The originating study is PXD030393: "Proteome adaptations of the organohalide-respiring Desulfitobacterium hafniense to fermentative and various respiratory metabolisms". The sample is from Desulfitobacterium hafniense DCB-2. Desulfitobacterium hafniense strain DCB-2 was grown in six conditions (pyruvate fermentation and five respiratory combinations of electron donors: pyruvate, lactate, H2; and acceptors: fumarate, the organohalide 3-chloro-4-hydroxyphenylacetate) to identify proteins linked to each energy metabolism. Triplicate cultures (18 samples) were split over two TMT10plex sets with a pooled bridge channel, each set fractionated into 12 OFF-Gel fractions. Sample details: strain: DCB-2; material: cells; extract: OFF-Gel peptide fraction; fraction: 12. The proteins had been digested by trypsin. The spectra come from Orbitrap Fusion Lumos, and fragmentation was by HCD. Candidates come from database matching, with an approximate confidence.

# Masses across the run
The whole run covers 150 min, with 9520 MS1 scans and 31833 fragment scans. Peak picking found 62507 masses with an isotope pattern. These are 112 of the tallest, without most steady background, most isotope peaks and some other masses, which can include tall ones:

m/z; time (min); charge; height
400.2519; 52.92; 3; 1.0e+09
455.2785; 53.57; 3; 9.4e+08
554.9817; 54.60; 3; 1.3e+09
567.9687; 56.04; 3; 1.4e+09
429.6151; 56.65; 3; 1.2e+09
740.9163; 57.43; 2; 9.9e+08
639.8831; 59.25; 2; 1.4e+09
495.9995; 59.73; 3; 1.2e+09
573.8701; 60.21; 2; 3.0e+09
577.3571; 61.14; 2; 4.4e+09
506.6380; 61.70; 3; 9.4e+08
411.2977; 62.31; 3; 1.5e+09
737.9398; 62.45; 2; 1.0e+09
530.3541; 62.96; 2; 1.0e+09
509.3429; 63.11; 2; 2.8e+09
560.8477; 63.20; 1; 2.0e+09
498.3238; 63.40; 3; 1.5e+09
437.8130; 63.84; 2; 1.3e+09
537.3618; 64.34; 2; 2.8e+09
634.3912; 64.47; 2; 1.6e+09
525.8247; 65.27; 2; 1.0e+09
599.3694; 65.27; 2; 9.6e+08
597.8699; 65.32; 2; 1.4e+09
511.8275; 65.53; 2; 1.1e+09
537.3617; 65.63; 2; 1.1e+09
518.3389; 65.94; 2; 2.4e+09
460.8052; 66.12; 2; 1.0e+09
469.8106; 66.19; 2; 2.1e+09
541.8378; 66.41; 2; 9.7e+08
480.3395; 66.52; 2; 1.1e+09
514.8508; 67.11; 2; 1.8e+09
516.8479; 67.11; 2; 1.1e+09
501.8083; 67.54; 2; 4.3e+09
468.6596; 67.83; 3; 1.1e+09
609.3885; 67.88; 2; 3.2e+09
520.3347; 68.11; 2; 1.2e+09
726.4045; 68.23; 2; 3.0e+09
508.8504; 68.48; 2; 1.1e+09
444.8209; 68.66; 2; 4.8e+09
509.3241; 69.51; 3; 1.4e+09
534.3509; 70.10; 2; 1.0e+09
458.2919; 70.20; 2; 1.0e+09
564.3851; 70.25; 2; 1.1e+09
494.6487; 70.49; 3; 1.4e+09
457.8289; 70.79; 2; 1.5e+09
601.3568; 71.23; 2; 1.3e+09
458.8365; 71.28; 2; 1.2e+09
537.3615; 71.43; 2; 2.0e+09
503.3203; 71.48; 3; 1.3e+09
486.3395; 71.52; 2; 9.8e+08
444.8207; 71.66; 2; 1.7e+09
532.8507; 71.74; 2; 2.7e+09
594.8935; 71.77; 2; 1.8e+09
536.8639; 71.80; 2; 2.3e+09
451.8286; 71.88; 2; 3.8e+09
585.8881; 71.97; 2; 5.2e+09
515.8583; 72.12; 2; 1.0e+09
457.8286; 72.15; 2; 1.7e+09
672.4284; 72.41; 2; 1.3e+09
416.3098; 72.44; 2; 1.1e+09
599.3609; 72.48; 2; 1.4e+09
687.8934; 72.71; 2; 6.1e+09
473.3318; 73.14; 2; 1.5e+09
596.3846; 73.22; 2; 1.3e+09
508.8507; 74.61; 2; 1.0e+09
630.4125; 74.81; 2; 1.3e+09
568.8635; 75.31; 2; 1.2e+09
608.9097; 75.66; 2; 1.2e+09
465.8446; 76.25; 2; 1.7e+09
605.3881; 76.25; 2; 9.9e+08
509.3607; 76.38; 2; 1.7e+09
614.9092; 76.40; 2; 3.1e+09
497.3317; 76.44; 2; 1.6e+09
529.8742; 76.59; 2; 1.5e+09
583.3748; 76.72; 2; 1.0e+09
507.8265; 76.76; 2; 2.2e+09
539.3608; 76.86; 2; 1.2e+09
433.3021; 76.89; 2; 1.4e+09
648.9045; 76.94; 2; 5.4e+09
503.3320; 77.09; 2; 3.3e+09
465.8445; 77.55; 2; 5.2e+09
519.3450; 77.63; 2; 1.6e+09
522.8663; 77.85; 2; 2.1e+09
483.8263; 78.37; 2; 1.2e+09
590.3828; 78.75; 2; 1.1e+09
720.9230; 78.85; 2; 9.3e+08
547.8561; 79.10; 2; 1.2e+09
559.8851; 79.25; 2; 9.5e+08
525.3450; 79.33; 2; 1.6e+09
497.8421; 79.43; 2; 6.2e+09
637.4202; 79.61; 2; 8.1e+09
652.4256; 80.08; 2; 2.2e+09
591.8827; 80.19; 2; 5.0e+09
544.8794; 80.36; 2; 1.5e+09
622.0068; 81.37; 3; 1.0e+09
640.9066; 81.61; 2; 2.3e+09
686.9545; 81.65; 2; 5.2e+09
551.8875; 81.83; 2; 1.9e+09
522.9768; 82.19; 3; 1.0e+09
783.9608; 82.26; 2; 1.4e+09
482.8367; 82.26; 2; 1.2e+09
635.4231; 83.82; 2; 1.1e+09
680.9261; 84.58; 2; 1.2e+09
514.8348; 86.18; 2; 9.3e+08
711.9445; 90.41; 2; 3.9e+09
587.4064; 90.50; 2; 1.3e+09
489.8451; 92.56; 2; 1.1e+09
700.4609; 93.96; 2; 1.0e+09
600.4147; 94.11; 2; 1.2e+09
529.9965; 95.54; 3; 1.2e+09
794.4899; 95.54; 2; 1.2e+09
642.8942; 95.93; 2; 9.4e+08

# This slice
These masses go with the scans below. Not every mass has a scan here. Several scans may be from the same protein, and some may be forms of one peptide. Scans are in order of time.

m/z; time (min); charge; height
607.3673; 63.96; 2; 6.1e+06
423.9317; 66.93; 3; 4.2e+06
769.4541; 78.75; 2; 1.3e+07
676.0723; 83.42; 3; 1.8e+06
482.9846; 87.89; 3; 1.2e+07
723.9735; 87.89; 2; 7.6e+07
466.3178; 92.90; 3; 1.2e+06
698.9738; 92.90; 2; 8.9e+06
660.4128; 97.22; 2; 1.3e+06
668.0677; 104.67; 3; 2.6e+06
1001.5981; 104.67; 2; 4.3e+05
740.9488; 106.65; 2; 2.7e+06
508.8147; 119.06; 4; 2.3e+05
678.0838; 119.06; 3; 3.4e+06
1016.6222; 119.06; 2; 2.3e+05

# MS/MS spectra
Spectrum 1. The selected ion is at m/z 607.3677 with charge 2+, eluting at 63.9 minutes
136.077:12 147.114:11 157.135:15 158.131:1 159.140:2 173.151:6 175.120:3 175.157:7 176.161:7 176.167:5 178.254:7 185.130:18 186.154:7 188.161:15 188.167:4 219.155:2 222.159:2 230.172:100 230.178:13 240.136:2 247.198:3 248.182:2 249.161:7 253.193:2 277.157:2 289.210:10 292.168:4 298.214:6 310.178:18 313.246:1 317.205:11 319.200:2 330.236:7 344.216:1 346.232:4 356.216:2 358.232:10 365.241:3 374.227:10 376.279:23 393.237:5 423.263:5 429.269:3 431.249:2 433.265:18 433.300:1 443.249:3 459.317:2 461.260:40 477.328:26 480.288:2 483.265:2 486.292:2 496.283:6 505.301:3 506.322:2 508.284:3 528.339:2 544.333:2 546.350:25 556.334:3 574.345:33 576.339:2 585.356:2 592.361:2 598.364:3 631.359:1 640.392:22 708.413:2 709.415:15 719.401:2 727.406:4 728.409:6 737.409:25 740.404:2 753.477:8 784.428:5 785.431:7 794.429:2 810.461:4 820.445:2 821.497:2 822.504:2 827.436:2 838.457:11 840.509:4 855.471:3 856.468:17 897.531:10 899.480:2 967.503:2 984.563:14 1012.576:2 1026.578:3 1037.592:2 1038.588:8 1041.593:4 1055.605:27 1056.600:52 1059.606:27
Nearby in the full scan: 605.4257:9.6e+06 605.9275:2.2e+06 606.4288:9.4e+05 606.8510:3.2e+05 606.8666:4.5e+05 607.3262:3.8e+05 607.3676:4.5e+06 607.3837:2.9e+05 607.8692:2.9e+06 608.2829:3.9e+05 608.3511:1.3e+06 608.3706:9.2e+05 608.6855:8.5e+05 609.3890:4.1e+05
Leading candidate: [+229.1629]-SGSLYTK[+229.1629]
Conf.: confident, 99%
Not ruled out: none close
From: Uncharacterized protein (Dhaf_3031, B8FZZ3)
Identified fragments: 376.279 (y1); 477.328 (y2); 640.392 (y3); 753.477 (y4); 840.509 (y5); 897.531 (y6); 317.205 (b1); 374.227 (b2); 461.260 (b3); 574.345 (b4); 737.409 (b5); 838.457 (b6); 459.317 (y2-H2O); 822.504 (y5-H2O); 356.216 (b2-H2O); 443.249 (b3-H2O); 556.334 (b4-H2O); 719.401 (b5-H2O); 820.445 (b6-H2O); 289.210 (a1); 346.232 (a2); 433.265 (a3); 546.350 (a4); 709.415 (a5); 810.461 (a6); 598.364 (precursor-H2O(2+)); 136.077 (imm Y); 230.172 (cleaved tag)

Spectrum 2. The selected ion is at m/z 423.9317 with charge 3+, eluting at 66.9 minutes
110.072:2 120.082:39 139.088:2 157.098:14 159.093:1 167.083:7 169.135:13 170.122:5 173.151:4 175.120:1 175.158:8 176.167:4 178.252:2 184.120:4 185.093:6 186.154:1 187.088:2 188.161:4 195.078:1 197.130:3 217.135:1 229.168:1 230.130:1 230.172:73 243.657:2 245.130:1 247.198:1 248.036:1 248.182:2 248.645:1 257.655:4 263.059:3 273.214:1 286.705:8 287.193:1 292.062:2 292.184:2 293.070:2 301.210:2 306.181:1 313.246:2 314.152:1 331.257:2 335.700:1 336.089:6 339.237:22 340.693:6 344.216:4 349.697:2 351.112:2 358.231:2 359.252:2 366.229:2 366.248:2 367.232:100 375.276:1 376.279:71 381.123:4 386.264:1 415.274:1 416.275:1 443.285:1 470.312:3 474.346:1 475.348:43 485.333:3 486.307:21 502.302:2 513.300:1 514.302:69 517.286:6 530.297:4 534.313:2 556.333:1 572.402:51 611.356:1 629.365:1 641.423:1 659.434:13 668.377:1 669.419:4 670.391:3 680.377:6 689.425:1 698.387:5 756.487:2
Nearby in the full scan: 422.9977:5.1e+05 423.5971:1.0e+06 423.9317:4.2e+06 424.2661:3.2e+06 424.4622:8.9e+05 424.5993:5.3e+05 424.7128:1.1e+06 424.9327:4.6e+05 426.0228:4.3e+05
Leading candidate: [+229.1629]-HFPSPVK[+229.1629]
Conf.: confident, 99%
Not ruled out: none close
From: Uncharacterized protein (Dhaf_3031, B8FZZ3)
Identified fragments: 376.279 (y1); 475.348 (y2); 572.402 (y3); 286.705 (y3(2+)); 659.434 (y4); 756.487 (y5); 367.232 (b1); 184.120 (b1(2+)); 514.302 (b2); 257.655 (b2(2+)); 611.356 (b3); 306.181 (b3(2+)); 698.387 (b4); 349.697 (b4(2+)); 359.252 (y1-NH3); 641.423 (y4-H2O); 680.377 (b4-H2O); 340.693 (b4-H2O(2+)); 339.237 (a1); 486.307 (a2); 670.391 (a4); 157.098 (internal PS-CO); 167.083 (internal PS-H2O); 169.135 (internal PV-CO); 185.093 (internal PS); 197.130 (internal PV); 217.135 (internal FP-CO); 245.130 (internal FP); 110.072 (imm H); 120.082 (imm F); 230.172 (cleaved tag)

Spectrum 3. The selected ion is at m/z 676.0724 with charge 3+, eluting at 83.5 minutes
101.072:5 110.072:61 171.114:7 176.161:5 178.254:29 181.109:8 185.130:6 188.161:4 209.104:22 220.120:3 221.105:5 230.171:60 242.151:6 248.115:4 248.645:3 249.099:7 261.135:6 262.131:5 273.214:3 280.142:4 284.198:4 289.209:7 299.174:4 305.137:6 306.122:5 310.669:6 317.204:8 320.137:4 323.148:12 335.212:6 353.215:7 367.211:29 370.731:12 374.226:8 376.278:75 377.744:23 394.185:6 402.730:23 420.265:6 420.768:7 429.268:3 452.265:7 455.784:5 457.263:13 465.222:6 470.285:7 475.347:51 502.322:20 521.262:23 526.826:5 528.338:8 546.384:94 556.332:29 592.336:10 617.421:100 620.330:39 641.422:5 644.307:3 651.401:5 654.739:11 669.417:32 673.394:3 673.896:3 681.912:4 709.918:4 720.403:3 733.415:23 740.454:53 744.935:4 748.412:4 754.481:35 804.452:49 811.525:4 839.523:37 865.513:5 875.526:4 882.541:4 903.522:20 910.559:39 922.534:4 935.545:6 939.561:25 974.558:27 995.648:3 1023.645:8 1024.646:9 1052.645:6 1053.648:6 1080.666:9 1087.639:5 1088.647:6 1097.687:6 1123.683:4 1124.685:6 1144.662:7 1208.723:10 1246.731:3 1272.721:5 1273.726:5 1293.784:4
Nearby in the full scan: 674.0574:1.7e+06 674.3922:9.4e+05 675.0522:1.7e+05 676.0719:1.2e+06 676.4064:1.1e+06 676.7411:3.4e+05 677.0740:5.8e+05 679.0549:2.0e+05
Leading candidate: [+229.1629]-SGM[+15.9949]VIAVAIGQHAAVK[+229.1629]
Conf.: confident, 99%
Not ruled out: none close
From: GTPase HflX (hflX, B8FWD8)
Identified fragments: 376.278 (y1); 475.347 (y2); 546.384 (y3); 617.421 (y4); 754.481 (y5); 377.744 (y5(2+)); 882.541 (y6); 939.561 (y7); 470.285 (y7(2+)); 1052.645 (y8); 526.826 (y8(2+)); 1123.683 (y9); 1293.784 (y11); 317.204 (b1); 374.226 (b2); 521.262 (b3); 620.330 (b4); 733.415 (b5); 804.452 (b6); 903.522 (b7); 974.558 (b8); 1087.639 (b9); 1144.662 (b10); 1272.721 (b11); 865.513 (y6-NH3); 922.534 (y7-NH3); 457.263 (b3-CH4SO); 556.332 (b4-CH4SO); 669.417 (b5-CH4SO); 740.454 (b6-CH4SO); 839.523 (b7-CH4SO); 910.559 (b8-CH4SO); 1023.645 (b9-CH4SO); 1080.666 (b10-CH4SO); 1208.723 (b11-CH4SO); 289.209 (a1); 592.336 (a4); 875.526 (a7); 654.739 (precursor-CH4SO(3+)); 171.114 (internal AV); 181.109 (internal HA-CO); 185.130 (internal IA); 209.104 (internal HA); 242.151 (internal AVA); 280.142 (internal HAA); 284.198 (internal VIA); 299.174 (internal IGQ); 323.148 (internal GQH); 394.185 (internal GQHA); 101.072 (imm Q); 110.072 (imm H); 230.171 (cleaved tag); 1024.646 (b9-CH4SO 13C); 1053.648 (y8 13C); 1088.647 (b9 13C); 1124.685 (y9 13C); 1273.726 (b11 13C)

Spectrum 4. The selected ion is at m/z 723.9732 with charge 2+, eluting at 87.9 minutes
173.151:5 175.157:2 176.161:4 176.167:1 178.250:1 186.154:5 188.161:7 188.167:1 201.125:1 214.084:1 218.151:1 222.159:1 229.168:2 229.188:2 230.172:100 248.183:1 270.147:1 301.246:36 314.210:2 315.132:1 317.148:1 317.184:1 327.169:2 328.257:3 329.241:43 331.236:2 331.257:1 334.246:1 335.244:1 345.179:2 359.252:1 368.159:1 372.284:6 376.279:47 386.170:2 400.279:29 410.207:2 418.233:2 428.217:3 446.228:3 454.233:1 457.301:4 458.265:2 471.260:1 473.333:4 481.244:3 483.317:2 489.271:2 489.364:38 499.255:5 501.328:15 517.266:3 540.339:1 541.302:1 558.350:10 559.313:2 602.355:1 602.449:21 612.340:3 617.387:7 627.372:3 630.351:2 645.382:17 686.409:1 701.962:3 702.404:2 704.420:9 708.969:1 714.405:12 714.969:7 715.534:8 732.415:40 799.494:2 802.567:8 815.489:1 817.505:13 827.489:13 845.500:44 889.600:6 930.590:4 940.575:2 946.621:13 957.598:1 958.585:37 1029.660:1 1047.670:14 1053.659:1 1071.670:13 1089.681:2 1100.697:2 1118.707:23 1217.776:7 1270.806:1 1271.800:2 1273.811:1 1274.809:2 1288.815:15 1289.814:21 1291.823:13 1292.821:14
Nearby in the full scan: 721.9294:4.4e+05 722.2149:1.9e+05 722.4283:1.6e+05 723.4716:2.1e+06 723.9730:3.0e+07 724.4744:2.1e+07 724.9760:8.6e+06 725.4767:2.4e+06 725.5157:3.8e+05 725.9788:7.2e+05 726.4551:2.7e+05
Leading candidate: [+229.1629]-VATGSSLIIK[+229.1629]
Conf.: confident, 99%
Not ruled out: none close
From: Asparagine--tRNA ligase (asnS, Q24MK1)
Identified fragments: 376.279 (y1); 489.364 (y2); 602.449 (y3); 715.534 (y4); 802.567 (y5); 889.600 (y6); 946.621 (y7); 1047.670 (y8); 1118.707 (y9); 329.241 (b1); 400.279 (b2); 501.328 (b3); 558.350 (b4); 645.382 (b5); 732.415 (b6); 845.500 (b7); 958.585 (b8); 1071.670 (b9); 359.252 (y1-NH3); 1029.660 (y8-H2O); 1100.697 (y9-H2O); 483.317 (b3-H2O); 540.339 (b4-H2O); 627.372 (b5-H2O); 714.405 (b6-H2O); 827.489 (b7-H2O); 940.575 (b8-H2O); 1053.659 (b9-H2O); 301.246 (a1); 372.284 (a2); 473.333 (a3); 617.387 (a5); 704.420 (a6); 817.505 (a7); 930.590 (a8); 714.969 (precursor-H2O(2+)); 201.125 (internal SL); 314.210 (internal SLI); 317.148 (internal ATGS); 345.179 (internal GSSL); 230.172 (cleaved tag)

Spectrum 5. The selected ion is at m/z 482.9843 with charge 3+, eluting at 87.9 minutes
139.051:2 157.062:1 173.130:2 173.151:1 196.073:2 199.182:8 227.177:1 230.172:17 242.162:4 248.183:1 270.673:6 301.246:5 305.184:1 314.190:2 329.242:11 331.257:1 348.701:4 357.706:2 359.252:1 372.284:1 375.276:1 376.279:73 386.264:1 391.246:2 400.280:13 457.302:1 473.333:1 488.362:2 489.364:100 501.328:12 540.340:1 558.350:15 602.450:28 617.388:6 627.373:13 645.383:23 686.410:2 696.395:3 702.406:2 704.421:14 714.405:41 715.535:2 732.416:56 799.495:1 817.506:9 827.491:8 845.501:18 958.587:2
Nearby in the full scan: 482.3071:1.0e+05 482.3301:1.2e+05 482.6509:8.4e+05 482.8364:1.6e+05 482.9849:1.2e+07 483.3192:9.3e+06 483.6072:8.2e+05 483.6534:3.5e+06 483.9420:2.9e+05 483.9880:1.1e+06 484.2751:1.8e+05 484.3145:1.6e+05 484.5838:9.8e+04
The same neutral mass as scan 4, in a different charge state and at about the same time. The peaks in common include scan 4's b5, b6, b7, b8, y1, y2, y3 and y4.
Leading candidate: [+229.1629]-VATGSSLIIK[+229.1629]
Conf.: confident, 99%
Not ruled out: none close
From: Asparagine--tRNA ligase (asnS, Q24MK1)
Identified fragments: 376.279 (y1); 489.364 (y2); 602.450 (y3); 715.535 (y4); 329.242 (b1); 400.280 (b2); 501.328 (b3); 558.350 (b4); 645.383 (b5); 732.416 (b6); 845.501 (b7); 958.587 (b8); 359.252 (y1-NH3); 540.340 (b4-H2O); 627.373 (b5-H2O); 714.405 (b6-H2O); 827.491 (b7-H2O); 301.246 (a1); 372.284 (a2); 473.333 (a3); 617.388 (a5); 704.421 (a6); 817.506 (a7); 199.182 (internal LI-CO); 227.177 (internal LI); 230.172 (cleaved tag)

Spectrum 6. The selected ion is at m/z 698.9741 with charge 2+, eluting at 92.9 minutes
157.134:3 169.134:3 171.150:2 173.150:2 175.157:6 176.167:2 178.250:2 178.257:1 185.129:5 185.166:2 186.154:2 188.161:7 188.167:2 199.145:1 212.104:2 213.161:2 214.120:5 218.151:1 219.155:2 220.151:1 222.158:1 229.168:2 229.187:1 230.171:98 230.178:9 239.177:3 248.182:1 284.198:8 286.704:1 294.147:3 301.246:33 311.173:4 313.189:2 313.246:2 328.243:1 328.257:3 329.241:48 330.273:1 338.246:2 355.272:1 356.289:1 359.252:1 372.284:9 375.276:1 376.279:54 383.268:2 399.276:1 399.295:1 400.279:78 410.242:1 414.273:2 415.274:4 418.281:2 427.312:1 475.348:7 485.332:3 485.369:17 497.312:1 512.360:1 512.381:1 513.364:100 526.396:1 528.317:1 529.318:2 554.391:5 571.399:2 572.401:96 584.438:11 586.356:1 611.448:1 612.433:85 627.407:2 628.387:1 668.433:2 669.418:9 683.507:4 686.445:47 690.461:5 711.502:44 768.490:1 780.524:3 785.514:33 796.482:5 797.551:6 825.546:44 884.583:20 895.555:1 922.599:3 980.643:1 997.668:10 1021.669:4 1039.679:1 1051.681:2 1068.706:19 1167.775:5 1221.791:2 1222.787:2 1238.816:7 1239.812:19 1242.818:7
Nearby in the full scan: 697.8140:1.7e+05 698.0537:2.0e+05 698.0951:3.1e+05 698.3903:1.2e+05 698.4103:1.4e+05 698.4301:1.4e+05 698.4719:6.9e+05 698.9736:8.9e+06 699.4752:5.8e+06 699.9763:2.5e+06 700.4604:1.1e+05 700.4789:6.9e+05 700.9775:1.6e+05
Leading candidate: [+229.1629]-VALVVNPVK[+229.1629]
Conf.: confident, 99%
Not ruled out: none close
From: Uncharacterized protein (Dhaf_3031, B8FZZ3)
Identified fragments: 376.279 (y1); 475.348 (y2); 572.401 (y3); 686.445 (y4); 785.514 (y5); 884.583 (y6); 997.668 (y7); 1068.706 (y8); 329.241 (b1); 400.279 (b2); 513.364 (b3); 612.433 (b4); 711.502 (b5); 825.546 (b6); 922.599 (b7); 1021.669 (b8); 359.252 (y1-NH3); 554.391 (y3-H2O); 668.433 (y4-H2O); 669.418 (y4-NH3); 768.490 (y5-NH3); 980.643 (y7-NH3); 1051.681 (y8-NH3); 301.246 (a1); 372.284 (a2); 485.369 (a3); 584.438 (a4); 683.507 (a5); 797.551 (a6); 690.461 (precursor-NH3(2+)); 157.134 (internal AL-CO); 171.150 (internal VV-CO); 185.129 (internal AL); 185.166 (internal LV-CO); 199.145 (internal VV); 212.104 (internal NP); 213.161 (internal LV); 214.120 (internal VN); 284.198 (internal ALV); 311.173 (internal VNP); 313.189 (internal VVN); 383.268 (internal ALVV); 410.242 (internal VVNP); 230.171 (cleaved tag)

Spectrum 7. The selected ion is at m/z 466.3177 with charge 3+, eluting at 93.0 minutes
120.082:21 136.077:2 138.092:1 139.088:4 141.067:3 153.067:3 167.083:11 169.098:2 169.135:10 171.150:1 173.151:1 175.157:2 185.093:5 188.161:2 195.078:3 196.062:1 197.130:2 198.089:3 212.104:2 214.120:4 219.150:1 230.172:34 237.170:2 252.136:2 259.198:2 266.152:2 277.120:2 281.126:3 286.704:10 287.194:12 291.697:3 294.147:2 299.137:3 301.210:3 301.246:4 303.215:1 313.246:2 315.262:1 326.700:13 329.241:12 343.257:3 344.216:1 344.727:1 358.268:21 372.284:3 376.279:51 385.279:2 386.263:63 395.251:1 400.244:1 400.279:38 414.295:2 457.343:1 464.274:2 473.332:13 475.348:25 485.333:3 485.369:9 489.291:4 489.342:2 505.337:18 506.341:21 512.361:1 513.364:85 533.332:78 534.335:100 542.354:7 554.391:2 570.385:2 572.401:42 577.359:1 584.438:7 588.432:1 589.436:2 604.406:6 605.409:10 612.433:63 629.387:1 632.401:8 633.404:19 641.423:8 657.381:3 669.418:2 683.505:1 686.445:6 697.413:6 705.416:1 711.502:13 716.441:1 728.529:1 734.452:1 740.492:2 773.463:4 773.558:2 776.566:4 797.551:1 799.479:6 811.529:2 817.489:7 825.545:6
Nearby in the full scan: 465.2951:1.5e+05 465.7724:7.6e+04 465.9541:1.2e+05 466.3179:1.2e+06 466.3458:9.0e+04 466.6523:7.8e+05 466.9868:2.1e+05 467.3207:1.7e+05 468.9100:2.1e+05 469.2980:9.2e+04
The same neutral mass as scan 6, in a different charge state and at about the same time. Recurring here: that scan's b3, b4, b5, b6, y1, y2, y3 and y4.
Leading candidate: [+229.1629]-VALVVNPVK[+229.1629]
Conf.: confident, 99%
Not ruled out: none close
From: Uncharacterized protein (Dhaf_3031, B8FZZ3)
Identified fragments: 376.279 (y1); 475.348 (y2); 572.401 (y3); 286.704 (y3(2+)); 686.445 (y4); 329.241 (b1); 400.279 (b2); 513.364 (b3); 612.433 (b4); 711.502 (b5); 825.545 (b6); 358.268 (y1-H2O); 554.391 (y3-H2O); 669.418 (y4-NH3); 301.246 (a1); 372.284 (a2); 485.369 (a3); 584.438 (a4); 683.505 (a5); 797.551 (a6); 230.172 (cleaved tag)

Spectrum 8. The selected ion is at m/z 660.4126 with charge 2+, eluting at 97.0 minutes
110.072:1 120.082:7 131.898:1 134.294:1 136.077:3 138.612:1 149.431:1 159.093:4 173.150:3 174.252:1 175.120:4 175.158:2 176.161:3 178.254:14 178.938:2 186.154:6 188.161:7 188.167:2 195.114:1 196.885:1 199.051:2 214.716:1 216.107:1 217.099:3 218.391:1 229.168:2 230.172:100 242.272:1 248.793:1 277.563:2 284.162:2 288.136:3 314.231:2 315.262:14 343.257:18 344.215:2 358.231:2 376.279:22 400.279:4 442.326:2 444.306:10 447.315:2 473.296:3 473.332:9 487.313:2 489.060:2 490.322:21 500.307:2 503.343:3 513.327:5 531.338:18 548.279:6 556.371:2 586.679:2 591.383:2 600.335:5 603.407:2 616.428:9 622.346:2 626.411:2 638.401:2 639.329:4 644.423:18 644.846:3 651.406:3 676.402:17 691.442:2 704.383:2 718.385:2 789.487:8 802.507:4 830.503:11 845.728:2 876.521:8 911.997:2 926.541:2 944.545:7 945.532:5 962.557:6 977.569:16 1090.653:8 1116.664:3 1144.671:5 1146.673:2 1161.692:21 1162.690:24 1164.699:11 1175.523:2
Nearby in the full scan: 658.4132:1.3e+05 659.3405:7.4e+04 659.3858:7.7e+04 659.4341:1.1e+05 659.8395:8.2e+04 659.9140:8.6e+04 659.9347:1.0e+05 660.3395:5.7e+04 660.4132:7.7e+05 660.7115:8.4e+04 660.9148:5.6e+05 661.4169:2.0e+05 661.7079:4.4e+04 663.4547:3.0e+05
Leading candidate: [+229.1629]-LTSLWNK[+229.1629]
Conf.: confident, 99%
Not ruled out: none close
From: GTPase HflX (hflX, B8FWD8)
Identified fragments: 376.279 (y1); 490.322 (y2); 676.402 (y3); 789.487 (y4); 876.521 (y5); 977.569 (y6); 343.257 (b1); 444.306 (b2); 531.338 (b3); 644.423 (b4); 830.503 (b5); 944.545 (b6); 473.296 (y2-NH3); 513.327 (b3-H2O); 626.411 (b4-H2O); 926.541 (b6-H2O); 315.262 (a1); 503.343 (a3); 616.428 (a4); 802.507 (a5); 651.406 (precursor-H2O(2+)); 159.093 (imm W); 230.172 (cleaved tag)

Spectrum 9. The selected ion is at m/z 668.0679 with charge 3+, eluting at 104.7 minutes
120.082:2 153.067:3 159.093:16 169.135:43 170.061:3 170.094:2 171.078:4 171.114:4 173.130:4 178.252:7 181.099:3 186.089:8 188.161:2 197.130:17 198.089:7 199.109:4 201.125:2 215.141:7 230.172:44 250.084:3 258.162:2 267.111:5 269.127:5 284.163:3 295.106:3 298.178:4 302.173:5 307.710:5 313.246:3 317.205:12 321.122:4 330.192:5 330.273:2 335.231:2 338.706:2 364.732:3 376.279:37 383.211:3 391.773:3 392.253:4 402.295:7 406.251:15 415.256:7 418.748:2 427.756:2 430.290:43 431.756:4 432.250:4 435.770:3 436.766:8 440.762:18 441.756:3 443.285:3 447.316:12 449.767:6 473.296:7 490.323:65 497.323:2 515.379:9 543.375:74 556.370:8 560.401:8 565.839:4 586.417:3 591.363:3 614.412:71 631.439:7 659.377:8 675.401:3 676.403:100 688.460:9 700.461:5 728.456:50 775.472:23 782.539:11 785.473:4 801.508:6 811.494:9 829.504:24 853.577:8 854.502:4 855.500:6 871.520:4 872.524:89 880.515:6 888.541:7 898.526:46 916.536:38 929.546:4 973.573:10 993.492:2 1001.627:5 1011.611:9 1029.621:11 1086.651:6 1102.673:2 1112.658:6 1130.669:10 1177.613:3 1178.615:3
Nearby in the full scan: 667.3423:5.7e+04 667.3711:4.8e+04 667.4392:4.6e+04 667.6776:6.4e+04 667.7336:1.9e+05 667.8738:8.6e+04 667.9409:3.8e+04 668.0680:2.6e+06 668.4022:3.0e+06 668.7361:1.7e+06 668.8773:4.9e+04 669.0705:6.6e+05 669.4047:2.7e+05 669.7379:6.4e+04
Leading candidate: [+229.1629]-SLIANTSLTPVWNK[+229.1629]
Conf.: confident, 99%
Not ruled out: none close
From: GTPase HflX (hflX, B8FWD8)
Identified fragments: 376.279 (y1); 490.323 (y2); 676.403 (y3); 338.706 (y3(2+)); 775.472 (y4); 872.524 (y5); 436.766 (y5(2+)); 973.573 (y6); 1086.651 (y7); 317.205 (b1); 430.290 (b2); 543.375 (b3); 614.412 (b4); 728.456 (b5); 829.504 (b6); 916.536 (b7); 1029.621 (b8); 1130.669 (b9); 473.296 (y2-NH3); 659.377 (y3-NH3); 330.192 (y3-NH3(2+)); 855.500 (y5-NH3); 811.494 (b6-H2O); 898.526 (b7-H2O); 1011.611 (b8-H2O); 1112.658 (b9-H2O); 402.295 (a2); 515.379 (a3); 586.417 (a4); 700.461 (a5); 801.508 (a6); 888.541 (a7); 1001.627 (a8); 1102.673 (a9); 169.135 (internal PV-CO); 171.114 (internal TP-CO); 173.130 (internal SL-CO); 181.099 (internal TP-H2O); 186.089 (internal AN); 197.130 (internal PV); 199.109 (internal TP); 201.125 (internal SL); 215.141 (internal LT); 284.163 (internal TSL-H2O); 298.178 (internal TPV); 302.173 (internal TSL); 383.211 (internal PVW); 159.093 (imm W); 230.172 (cleaved tag)

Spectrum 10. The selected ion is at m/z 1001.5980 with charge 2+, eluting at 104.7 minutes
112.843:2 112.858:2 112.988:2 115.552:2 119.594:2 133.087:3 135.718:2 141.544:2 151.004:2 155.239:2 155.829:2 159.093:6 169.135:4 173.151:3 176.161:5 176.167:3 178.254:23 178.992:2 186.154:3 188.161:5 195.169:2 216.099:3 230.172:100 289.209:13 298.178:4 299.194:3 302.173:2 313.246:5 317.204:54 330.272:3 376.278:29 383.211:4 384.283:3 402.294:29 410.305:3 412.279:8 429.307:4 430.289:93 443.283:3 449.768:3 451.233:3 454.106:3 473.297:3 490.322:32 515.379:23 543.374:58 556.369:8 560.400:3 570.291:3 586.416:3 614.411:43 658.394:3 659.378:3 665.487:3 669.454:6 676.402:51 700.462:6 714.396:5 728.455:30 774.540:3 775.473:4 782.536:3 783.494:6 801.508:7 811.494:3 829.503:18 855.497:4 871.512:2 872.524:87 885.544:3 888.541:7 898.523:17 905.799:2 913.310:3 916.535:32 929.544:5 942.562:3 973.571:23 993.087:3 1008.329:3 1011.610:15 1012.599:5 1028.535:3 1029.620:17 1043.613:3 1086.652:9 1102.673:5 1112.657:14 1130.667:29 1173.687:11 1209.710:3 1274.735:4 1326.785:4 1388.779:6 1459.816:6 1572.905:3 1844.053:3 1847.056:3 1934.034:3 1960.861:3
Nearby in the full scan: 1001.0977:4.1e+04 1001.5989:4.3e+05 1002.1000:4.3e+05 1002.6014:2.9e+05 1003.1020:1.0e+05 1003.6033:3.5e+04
Same neutral mass as scan 9, at another charge and at about the same time. Shared peaks include that scan's b9, y1, y2, y3, y4, y5, y6 and y7.
Leading candidate: [+229.1629]-SLIANTSLTPVWNK[+229.1629]
Conf.: confident, 99%
Not ruled out: none close
From: GTPase HflX (hflX, B8FWD8)
Identified fragments: 376.278 (y1); 490.322 (y2); 676.402 (y3); 775.473 (y4); 872.524 (y5); 973.571 (y6); 1086.652 (y7); 1173.687 (y8); 1274.735 (y9); 1388.779 (y10); 1459.816 (y11); 1572.905 (y12); 317.204 (b1); 430.289 (b2); 543.374 (b3); 614.411 (b4); 728.455 (b5); 829.503 (b6); 916.535 (b7); 1029.620 (b8); 1130.667 (b9); 1326.785 (b11); 473.297 (y2-NH3); 658.394 (y3-H2O); 659.378 (y3-NH3); 855.497 (y5-NH3); 412.279 (b2-H2O); 811.494 (b6-H2O); 898.523 (b7-H2O); 1011.610 (b8-H2O); 1012.599 (b8-NH3); 1112.657 (b9-H2O); 1209.710 (b10-H2O); 289.209 (a1); 402.294 (a2); 515.379 (a3); 586.416 (a4); 700.462 (a5); 801.508 (a6); 888.541 (a7); 1102.673 (a9); 993.087 (precursor-NH3(2+)); 216.099 (internal NT); 298.178 (internal TPV); 302.173 (internal TSL); 383.211 (internal PVW); 159.093 (imm W); 230.172 (cleaved tag)

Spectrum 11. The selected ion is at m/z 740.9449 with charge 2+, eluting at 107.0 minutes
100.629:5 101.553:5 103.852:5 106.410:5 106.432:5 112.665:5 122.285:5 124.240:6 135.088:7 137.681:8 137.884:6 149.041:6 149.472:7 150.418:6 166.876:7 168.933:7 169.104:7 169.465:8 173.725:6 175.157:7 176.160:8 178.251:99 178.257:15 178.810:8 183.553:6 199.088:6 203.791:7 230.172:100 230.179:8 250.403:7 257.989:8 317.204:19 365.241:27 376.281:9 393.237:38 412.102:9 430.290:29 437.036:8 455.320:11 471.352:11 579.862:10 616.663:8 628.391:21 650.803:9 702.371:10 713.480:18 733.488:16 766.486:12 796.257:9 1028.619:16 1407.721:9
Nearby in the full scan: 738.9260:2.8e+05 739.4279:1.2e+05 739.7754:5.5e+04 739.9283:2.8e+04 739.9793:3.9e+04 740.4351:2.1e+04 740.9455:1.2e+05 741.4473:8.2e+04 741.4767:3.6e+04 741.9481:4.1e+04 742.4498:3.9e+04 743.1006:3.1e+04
Leading candidate: no peptide assigned

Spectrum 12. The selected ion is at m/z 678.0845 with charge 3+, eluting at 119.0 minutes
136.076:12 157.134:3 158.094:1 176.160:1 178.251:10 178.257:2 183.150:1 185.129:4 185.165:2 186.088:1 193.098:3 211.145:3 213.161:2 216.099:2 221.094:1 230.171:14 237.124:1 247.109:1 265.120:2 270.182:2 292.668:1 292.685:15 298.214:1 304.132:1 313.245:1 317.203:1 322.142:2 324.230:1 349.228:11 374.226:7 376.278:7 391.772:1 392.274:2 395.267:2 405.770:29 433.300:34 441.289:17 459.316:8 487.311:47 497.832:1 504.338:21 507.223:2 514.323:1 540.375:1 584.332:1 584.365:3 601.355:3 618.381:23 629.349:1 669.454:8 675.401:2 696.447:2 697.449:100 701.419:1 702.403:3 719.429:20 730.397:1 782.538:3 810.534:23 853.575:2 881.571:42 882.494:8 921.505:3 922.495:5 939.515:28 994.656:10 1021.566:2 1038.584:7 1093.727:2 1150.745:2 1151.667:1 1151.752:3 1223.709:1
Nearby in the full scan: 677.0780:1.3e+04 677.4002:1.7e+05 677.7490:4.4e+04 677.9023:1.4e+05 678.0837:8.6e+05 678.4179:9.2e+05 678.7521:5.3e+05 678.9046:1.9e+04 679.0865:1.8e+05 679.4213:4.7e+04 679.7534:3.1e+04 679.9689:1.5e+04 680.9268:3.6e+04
Leading candidate: [+229.1629]-SGIPLIALVGYTNAGK[+229.1629]
Conf.: confident, 99%
Not ruled out: none close
From: GTPase HflX (hflX, B8FWD8)
Identified fragments: 376.278 (y1); 433.300 (y2); 504.338 (y3); 618.381 (y4); 719.429 (y5); 882.494 (y6); 939.515 (y7); 1038.584 (y8); 1151.667 (y9); 317.203 (b1); 374.226 (b2); 487.311 (b3); 584.365 (b4); 697.449 (b5); 810.534 (b6); 881.571 (b7); 994.656 (b8); 1093.727 (b9); 1150.745 (b10); 601.355 (y4-NH3); 701.419 (y5-H2O); 702.403 (y5-NH3); 921.505 (y7-H2O); 922.495 (y7-NH3); 1021.566 (y8-NH3); 459.316 (a3); 669.454 (a5); 782.538 (a6); 853.575 (a7); 157.134 (internal IA-CO); 158.094 (internal NA-CO); 183.150 (internal IP-CO); 185.129 (internal IA); 185.165 (internal LV-CO); 186.088 (internal NA); 193.098 (internal GY-CO); 211.145 (internal IP); 213.161 (internal LV); 216.099 (internal TN); 221.094 (internal GY); 237.124 (internal YT-CO); 247.109 (internal YT-H2O); 265.120 (internal YT); 270.182 (internal LVG); 298.214 (internal LIA); 304.132 (internal GYT-H2O); 322.142 (internal GYT); 324.230 (internal IPL); 395.267 (internal PLIA); 136.076 (imm Y); 230.171 (cleaved tag); 1151.752 (b10 13C)

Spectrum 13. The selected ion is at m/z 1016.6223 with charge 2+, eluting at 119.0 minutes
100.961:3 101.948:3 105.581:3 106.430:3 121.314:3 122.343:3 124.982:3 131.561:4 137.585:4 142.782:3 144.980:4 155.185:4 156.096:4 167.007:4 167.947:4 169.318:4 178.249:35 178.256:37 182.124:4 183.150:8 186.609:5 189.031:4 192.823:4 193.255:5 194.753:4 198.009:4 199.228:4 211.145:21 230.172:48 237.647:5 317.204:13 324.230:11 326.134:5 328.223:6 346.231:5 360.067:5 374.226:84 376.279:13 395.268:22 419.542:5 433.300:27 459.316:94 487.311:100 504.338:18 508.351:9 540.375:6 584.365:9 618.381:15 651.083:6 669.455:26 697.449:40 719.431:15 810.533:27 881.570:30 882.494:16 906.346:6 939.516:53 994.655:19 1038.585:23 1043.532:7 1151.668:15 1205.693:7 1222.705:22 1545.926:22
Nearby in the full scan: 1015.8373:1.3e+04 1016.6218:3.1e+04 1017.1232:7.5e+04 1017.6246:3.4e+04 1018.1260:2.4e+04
The same neutral mass as scan 12, at another charge and at about the same time. Recurring here: that scan's y2, y3, y4, y5, y6, y7, y8 and y9.
Leading candidate: [+229.1629]-SGIPLIALVGYTNAGK[+229.1629]
Conf.: confident, 99%
Not ruled out: none close
From: GTPase HflX (hflX, B8FWD8)
Identified fragments: 376.279 (y1); 433.300 (y2); 504.338 (y3); 618.381 (y4); 719.431 (y5); 882.494 (y6); 939.516 (y7); 1038.585 (y8); 1151.668 (y9); 1222.705 (y10); 1545.926 (y13); 317.204 (b1); 374.226 (b2); 487.311 (b3); 584.365 (b4); 697.449 (b5); 810.533 (b6); 881.570 (b7); 994.655 (b8); 346.231 (a2); 459.316 (a3); 669.455 (a5); 183.150 (internal IP-CO); 211.145 (internal IP); 324.230 (internal IPL); 395.268 (internal PLIA); 508.351 (internal PLIAL); 230.172 (cleaved tag)

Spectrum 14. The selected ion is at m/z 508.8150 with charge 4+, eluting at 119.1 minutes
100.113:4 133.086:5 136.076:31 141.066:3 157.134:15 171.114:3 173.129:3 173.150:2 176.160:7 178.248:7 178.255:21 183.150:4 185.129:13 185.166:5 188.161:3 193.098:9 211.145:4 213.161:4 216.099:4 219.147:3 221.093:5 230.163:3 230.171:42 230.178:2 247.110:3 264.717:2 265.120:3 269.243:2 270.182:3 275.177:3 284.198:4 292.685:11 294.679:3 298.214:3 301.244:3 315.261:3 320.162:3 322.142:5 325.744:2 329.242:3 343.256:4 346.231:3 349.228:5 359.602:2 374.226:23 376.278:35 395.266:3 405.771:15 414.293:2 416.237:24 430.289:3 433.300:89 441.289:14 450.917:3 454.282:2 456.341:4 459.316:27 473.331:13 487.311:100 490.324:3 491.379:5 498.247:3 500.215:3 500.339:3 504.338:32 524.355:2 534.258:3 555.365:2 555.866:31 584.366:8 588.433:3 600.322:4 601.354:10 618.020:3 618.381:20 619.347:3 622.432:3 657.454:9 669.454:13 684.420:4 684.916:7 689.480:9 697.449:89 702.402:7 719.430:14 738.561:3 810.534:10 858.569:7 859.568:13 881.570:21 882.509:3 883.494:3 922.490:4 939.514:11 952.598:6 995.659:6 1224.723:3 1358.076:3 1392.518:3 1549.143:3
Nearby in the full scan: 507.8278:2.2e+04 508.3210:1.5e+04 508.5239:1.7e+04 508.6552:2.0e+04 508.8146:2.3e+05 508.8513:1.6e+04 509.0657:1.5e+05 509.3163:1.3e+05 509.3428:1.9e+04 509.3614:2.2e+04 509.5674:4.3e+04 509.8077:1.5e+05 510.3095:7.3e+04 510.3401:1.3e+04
Same neutral mass as scan 12, at another charge and at about the same time. Recurring here: scan 12's b6, b7, y1, y2, y3, y4, y5 and y7.
Leading candidate: [+229.1629]-SGIPLIALVGYTNAGK[+229.1629]
Conf.: confident, 99%
Not ruled out: none close
From: GTPase HflX (hflX, B8FWD8)
Identified fragments: 376.278 (y1); 433.300 (y2); 504.338 (y3); 618.381 (y4); 719.430 (y5); 939.514 (y7); 374.226 (b2); 487.311 (b3); 584.366 (b4); 697.449 (b5); 810.534 (b6); 881.570 (b7); 601.354 (y4-NH3); 702.402 (y5-NH3); 922.490 (y7-NH3); 346.231 (a2); 459.316 (a3); 669.454 (a5); 157.134 (internal IA-CO); 171.114 (internal GI); 183.150 (internal IP-CO); 185.129 (internal IA); 185.166 (internal LV-CO); 193.098 (internal GY-CO); 211.145 (internal IP); 213.161 (internal LV); 216.099 (internal TN); 221.093 (internal GY); 247.110 (internal YT-H2O); 265.120 (internal YT); 270.182 (internal LVG); 284.198 (internal ALV); 298.214 (internal LIA); 320.162 (internal VGY); 322.142 (internal GYT); 395.266 (internal PLIA); 136.076 (imm Y); 230.171 (cleaved tag)

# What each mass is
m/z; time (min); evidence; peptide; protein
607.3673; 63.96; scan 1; [+229.1629]-SGSLYTK[+229.1629]; Uncharacterized protein (B8FZZ3)
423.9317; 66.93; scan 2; [+229.1629]-HFPSPVK[+229.1629]; Uncharacterized protein (B8FZZ3)
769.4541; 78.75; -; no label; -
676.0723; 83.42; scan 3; [+229.1629]-SGM[+15.9949]VIAVAIGQHAAVK[+229.1629]; hflX
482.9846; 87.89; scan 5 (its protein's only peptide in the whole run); [+229.1629]-VATGSSLIIK[+229.1629]; asnS (rests on one peptide)
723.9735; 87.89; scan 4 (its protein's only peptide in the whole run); [+229.1629]-VATGSSLIIK[+229.1629]; asnS (rests on one peptide)
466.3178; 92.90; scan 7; [+229.1629]-VALVVNPVK[+229.1629]; Uncharacterized protein (B8FZZ3)
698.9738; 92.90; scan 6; [+229.1629]-VALVVNPVK[+229.1629]; Uncharacterized protein (B8FZZ3)
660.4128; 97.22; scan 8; [+229.1629]-LTSLWNK[+229.1629]; hflX
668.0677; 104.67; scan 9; [+229.1629]-SLIANTSLTPVWNK[+229.1629]; hflX
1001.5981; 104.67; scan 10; [+229.1629]-SLIANTSLTPVWNK[+229.1629]; hflX
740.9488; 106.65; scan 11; no label; -
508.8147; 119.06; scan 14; [+229.1629]-SGIPLIALVGYTNAGK[+229.1629]; hflX
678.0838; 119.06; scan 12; [+229.1629]-SGIPLIALVGYTNAGK[+229.1629]; hflX
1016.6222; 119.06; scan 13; [+229.1629]-SGIPLIALVGYTNAGK[+229.1629]; hflX

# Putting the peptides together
- Scans 1, 2, 6 and 7: 3 peptides of Uncharacterized protein (Dhaf_3031, B8FZZ3). These scans cover residues 3-11, 68-74 and 199-205 of its 208 residues.
- Scans 3, 8, 9, 10, 12, 13 and 14: 4 peptides of GTPase HflX (hflX, B8FWD8). These scans cover residues 43-49, 58-73, 359-374 and 512-525 of its 530 residues.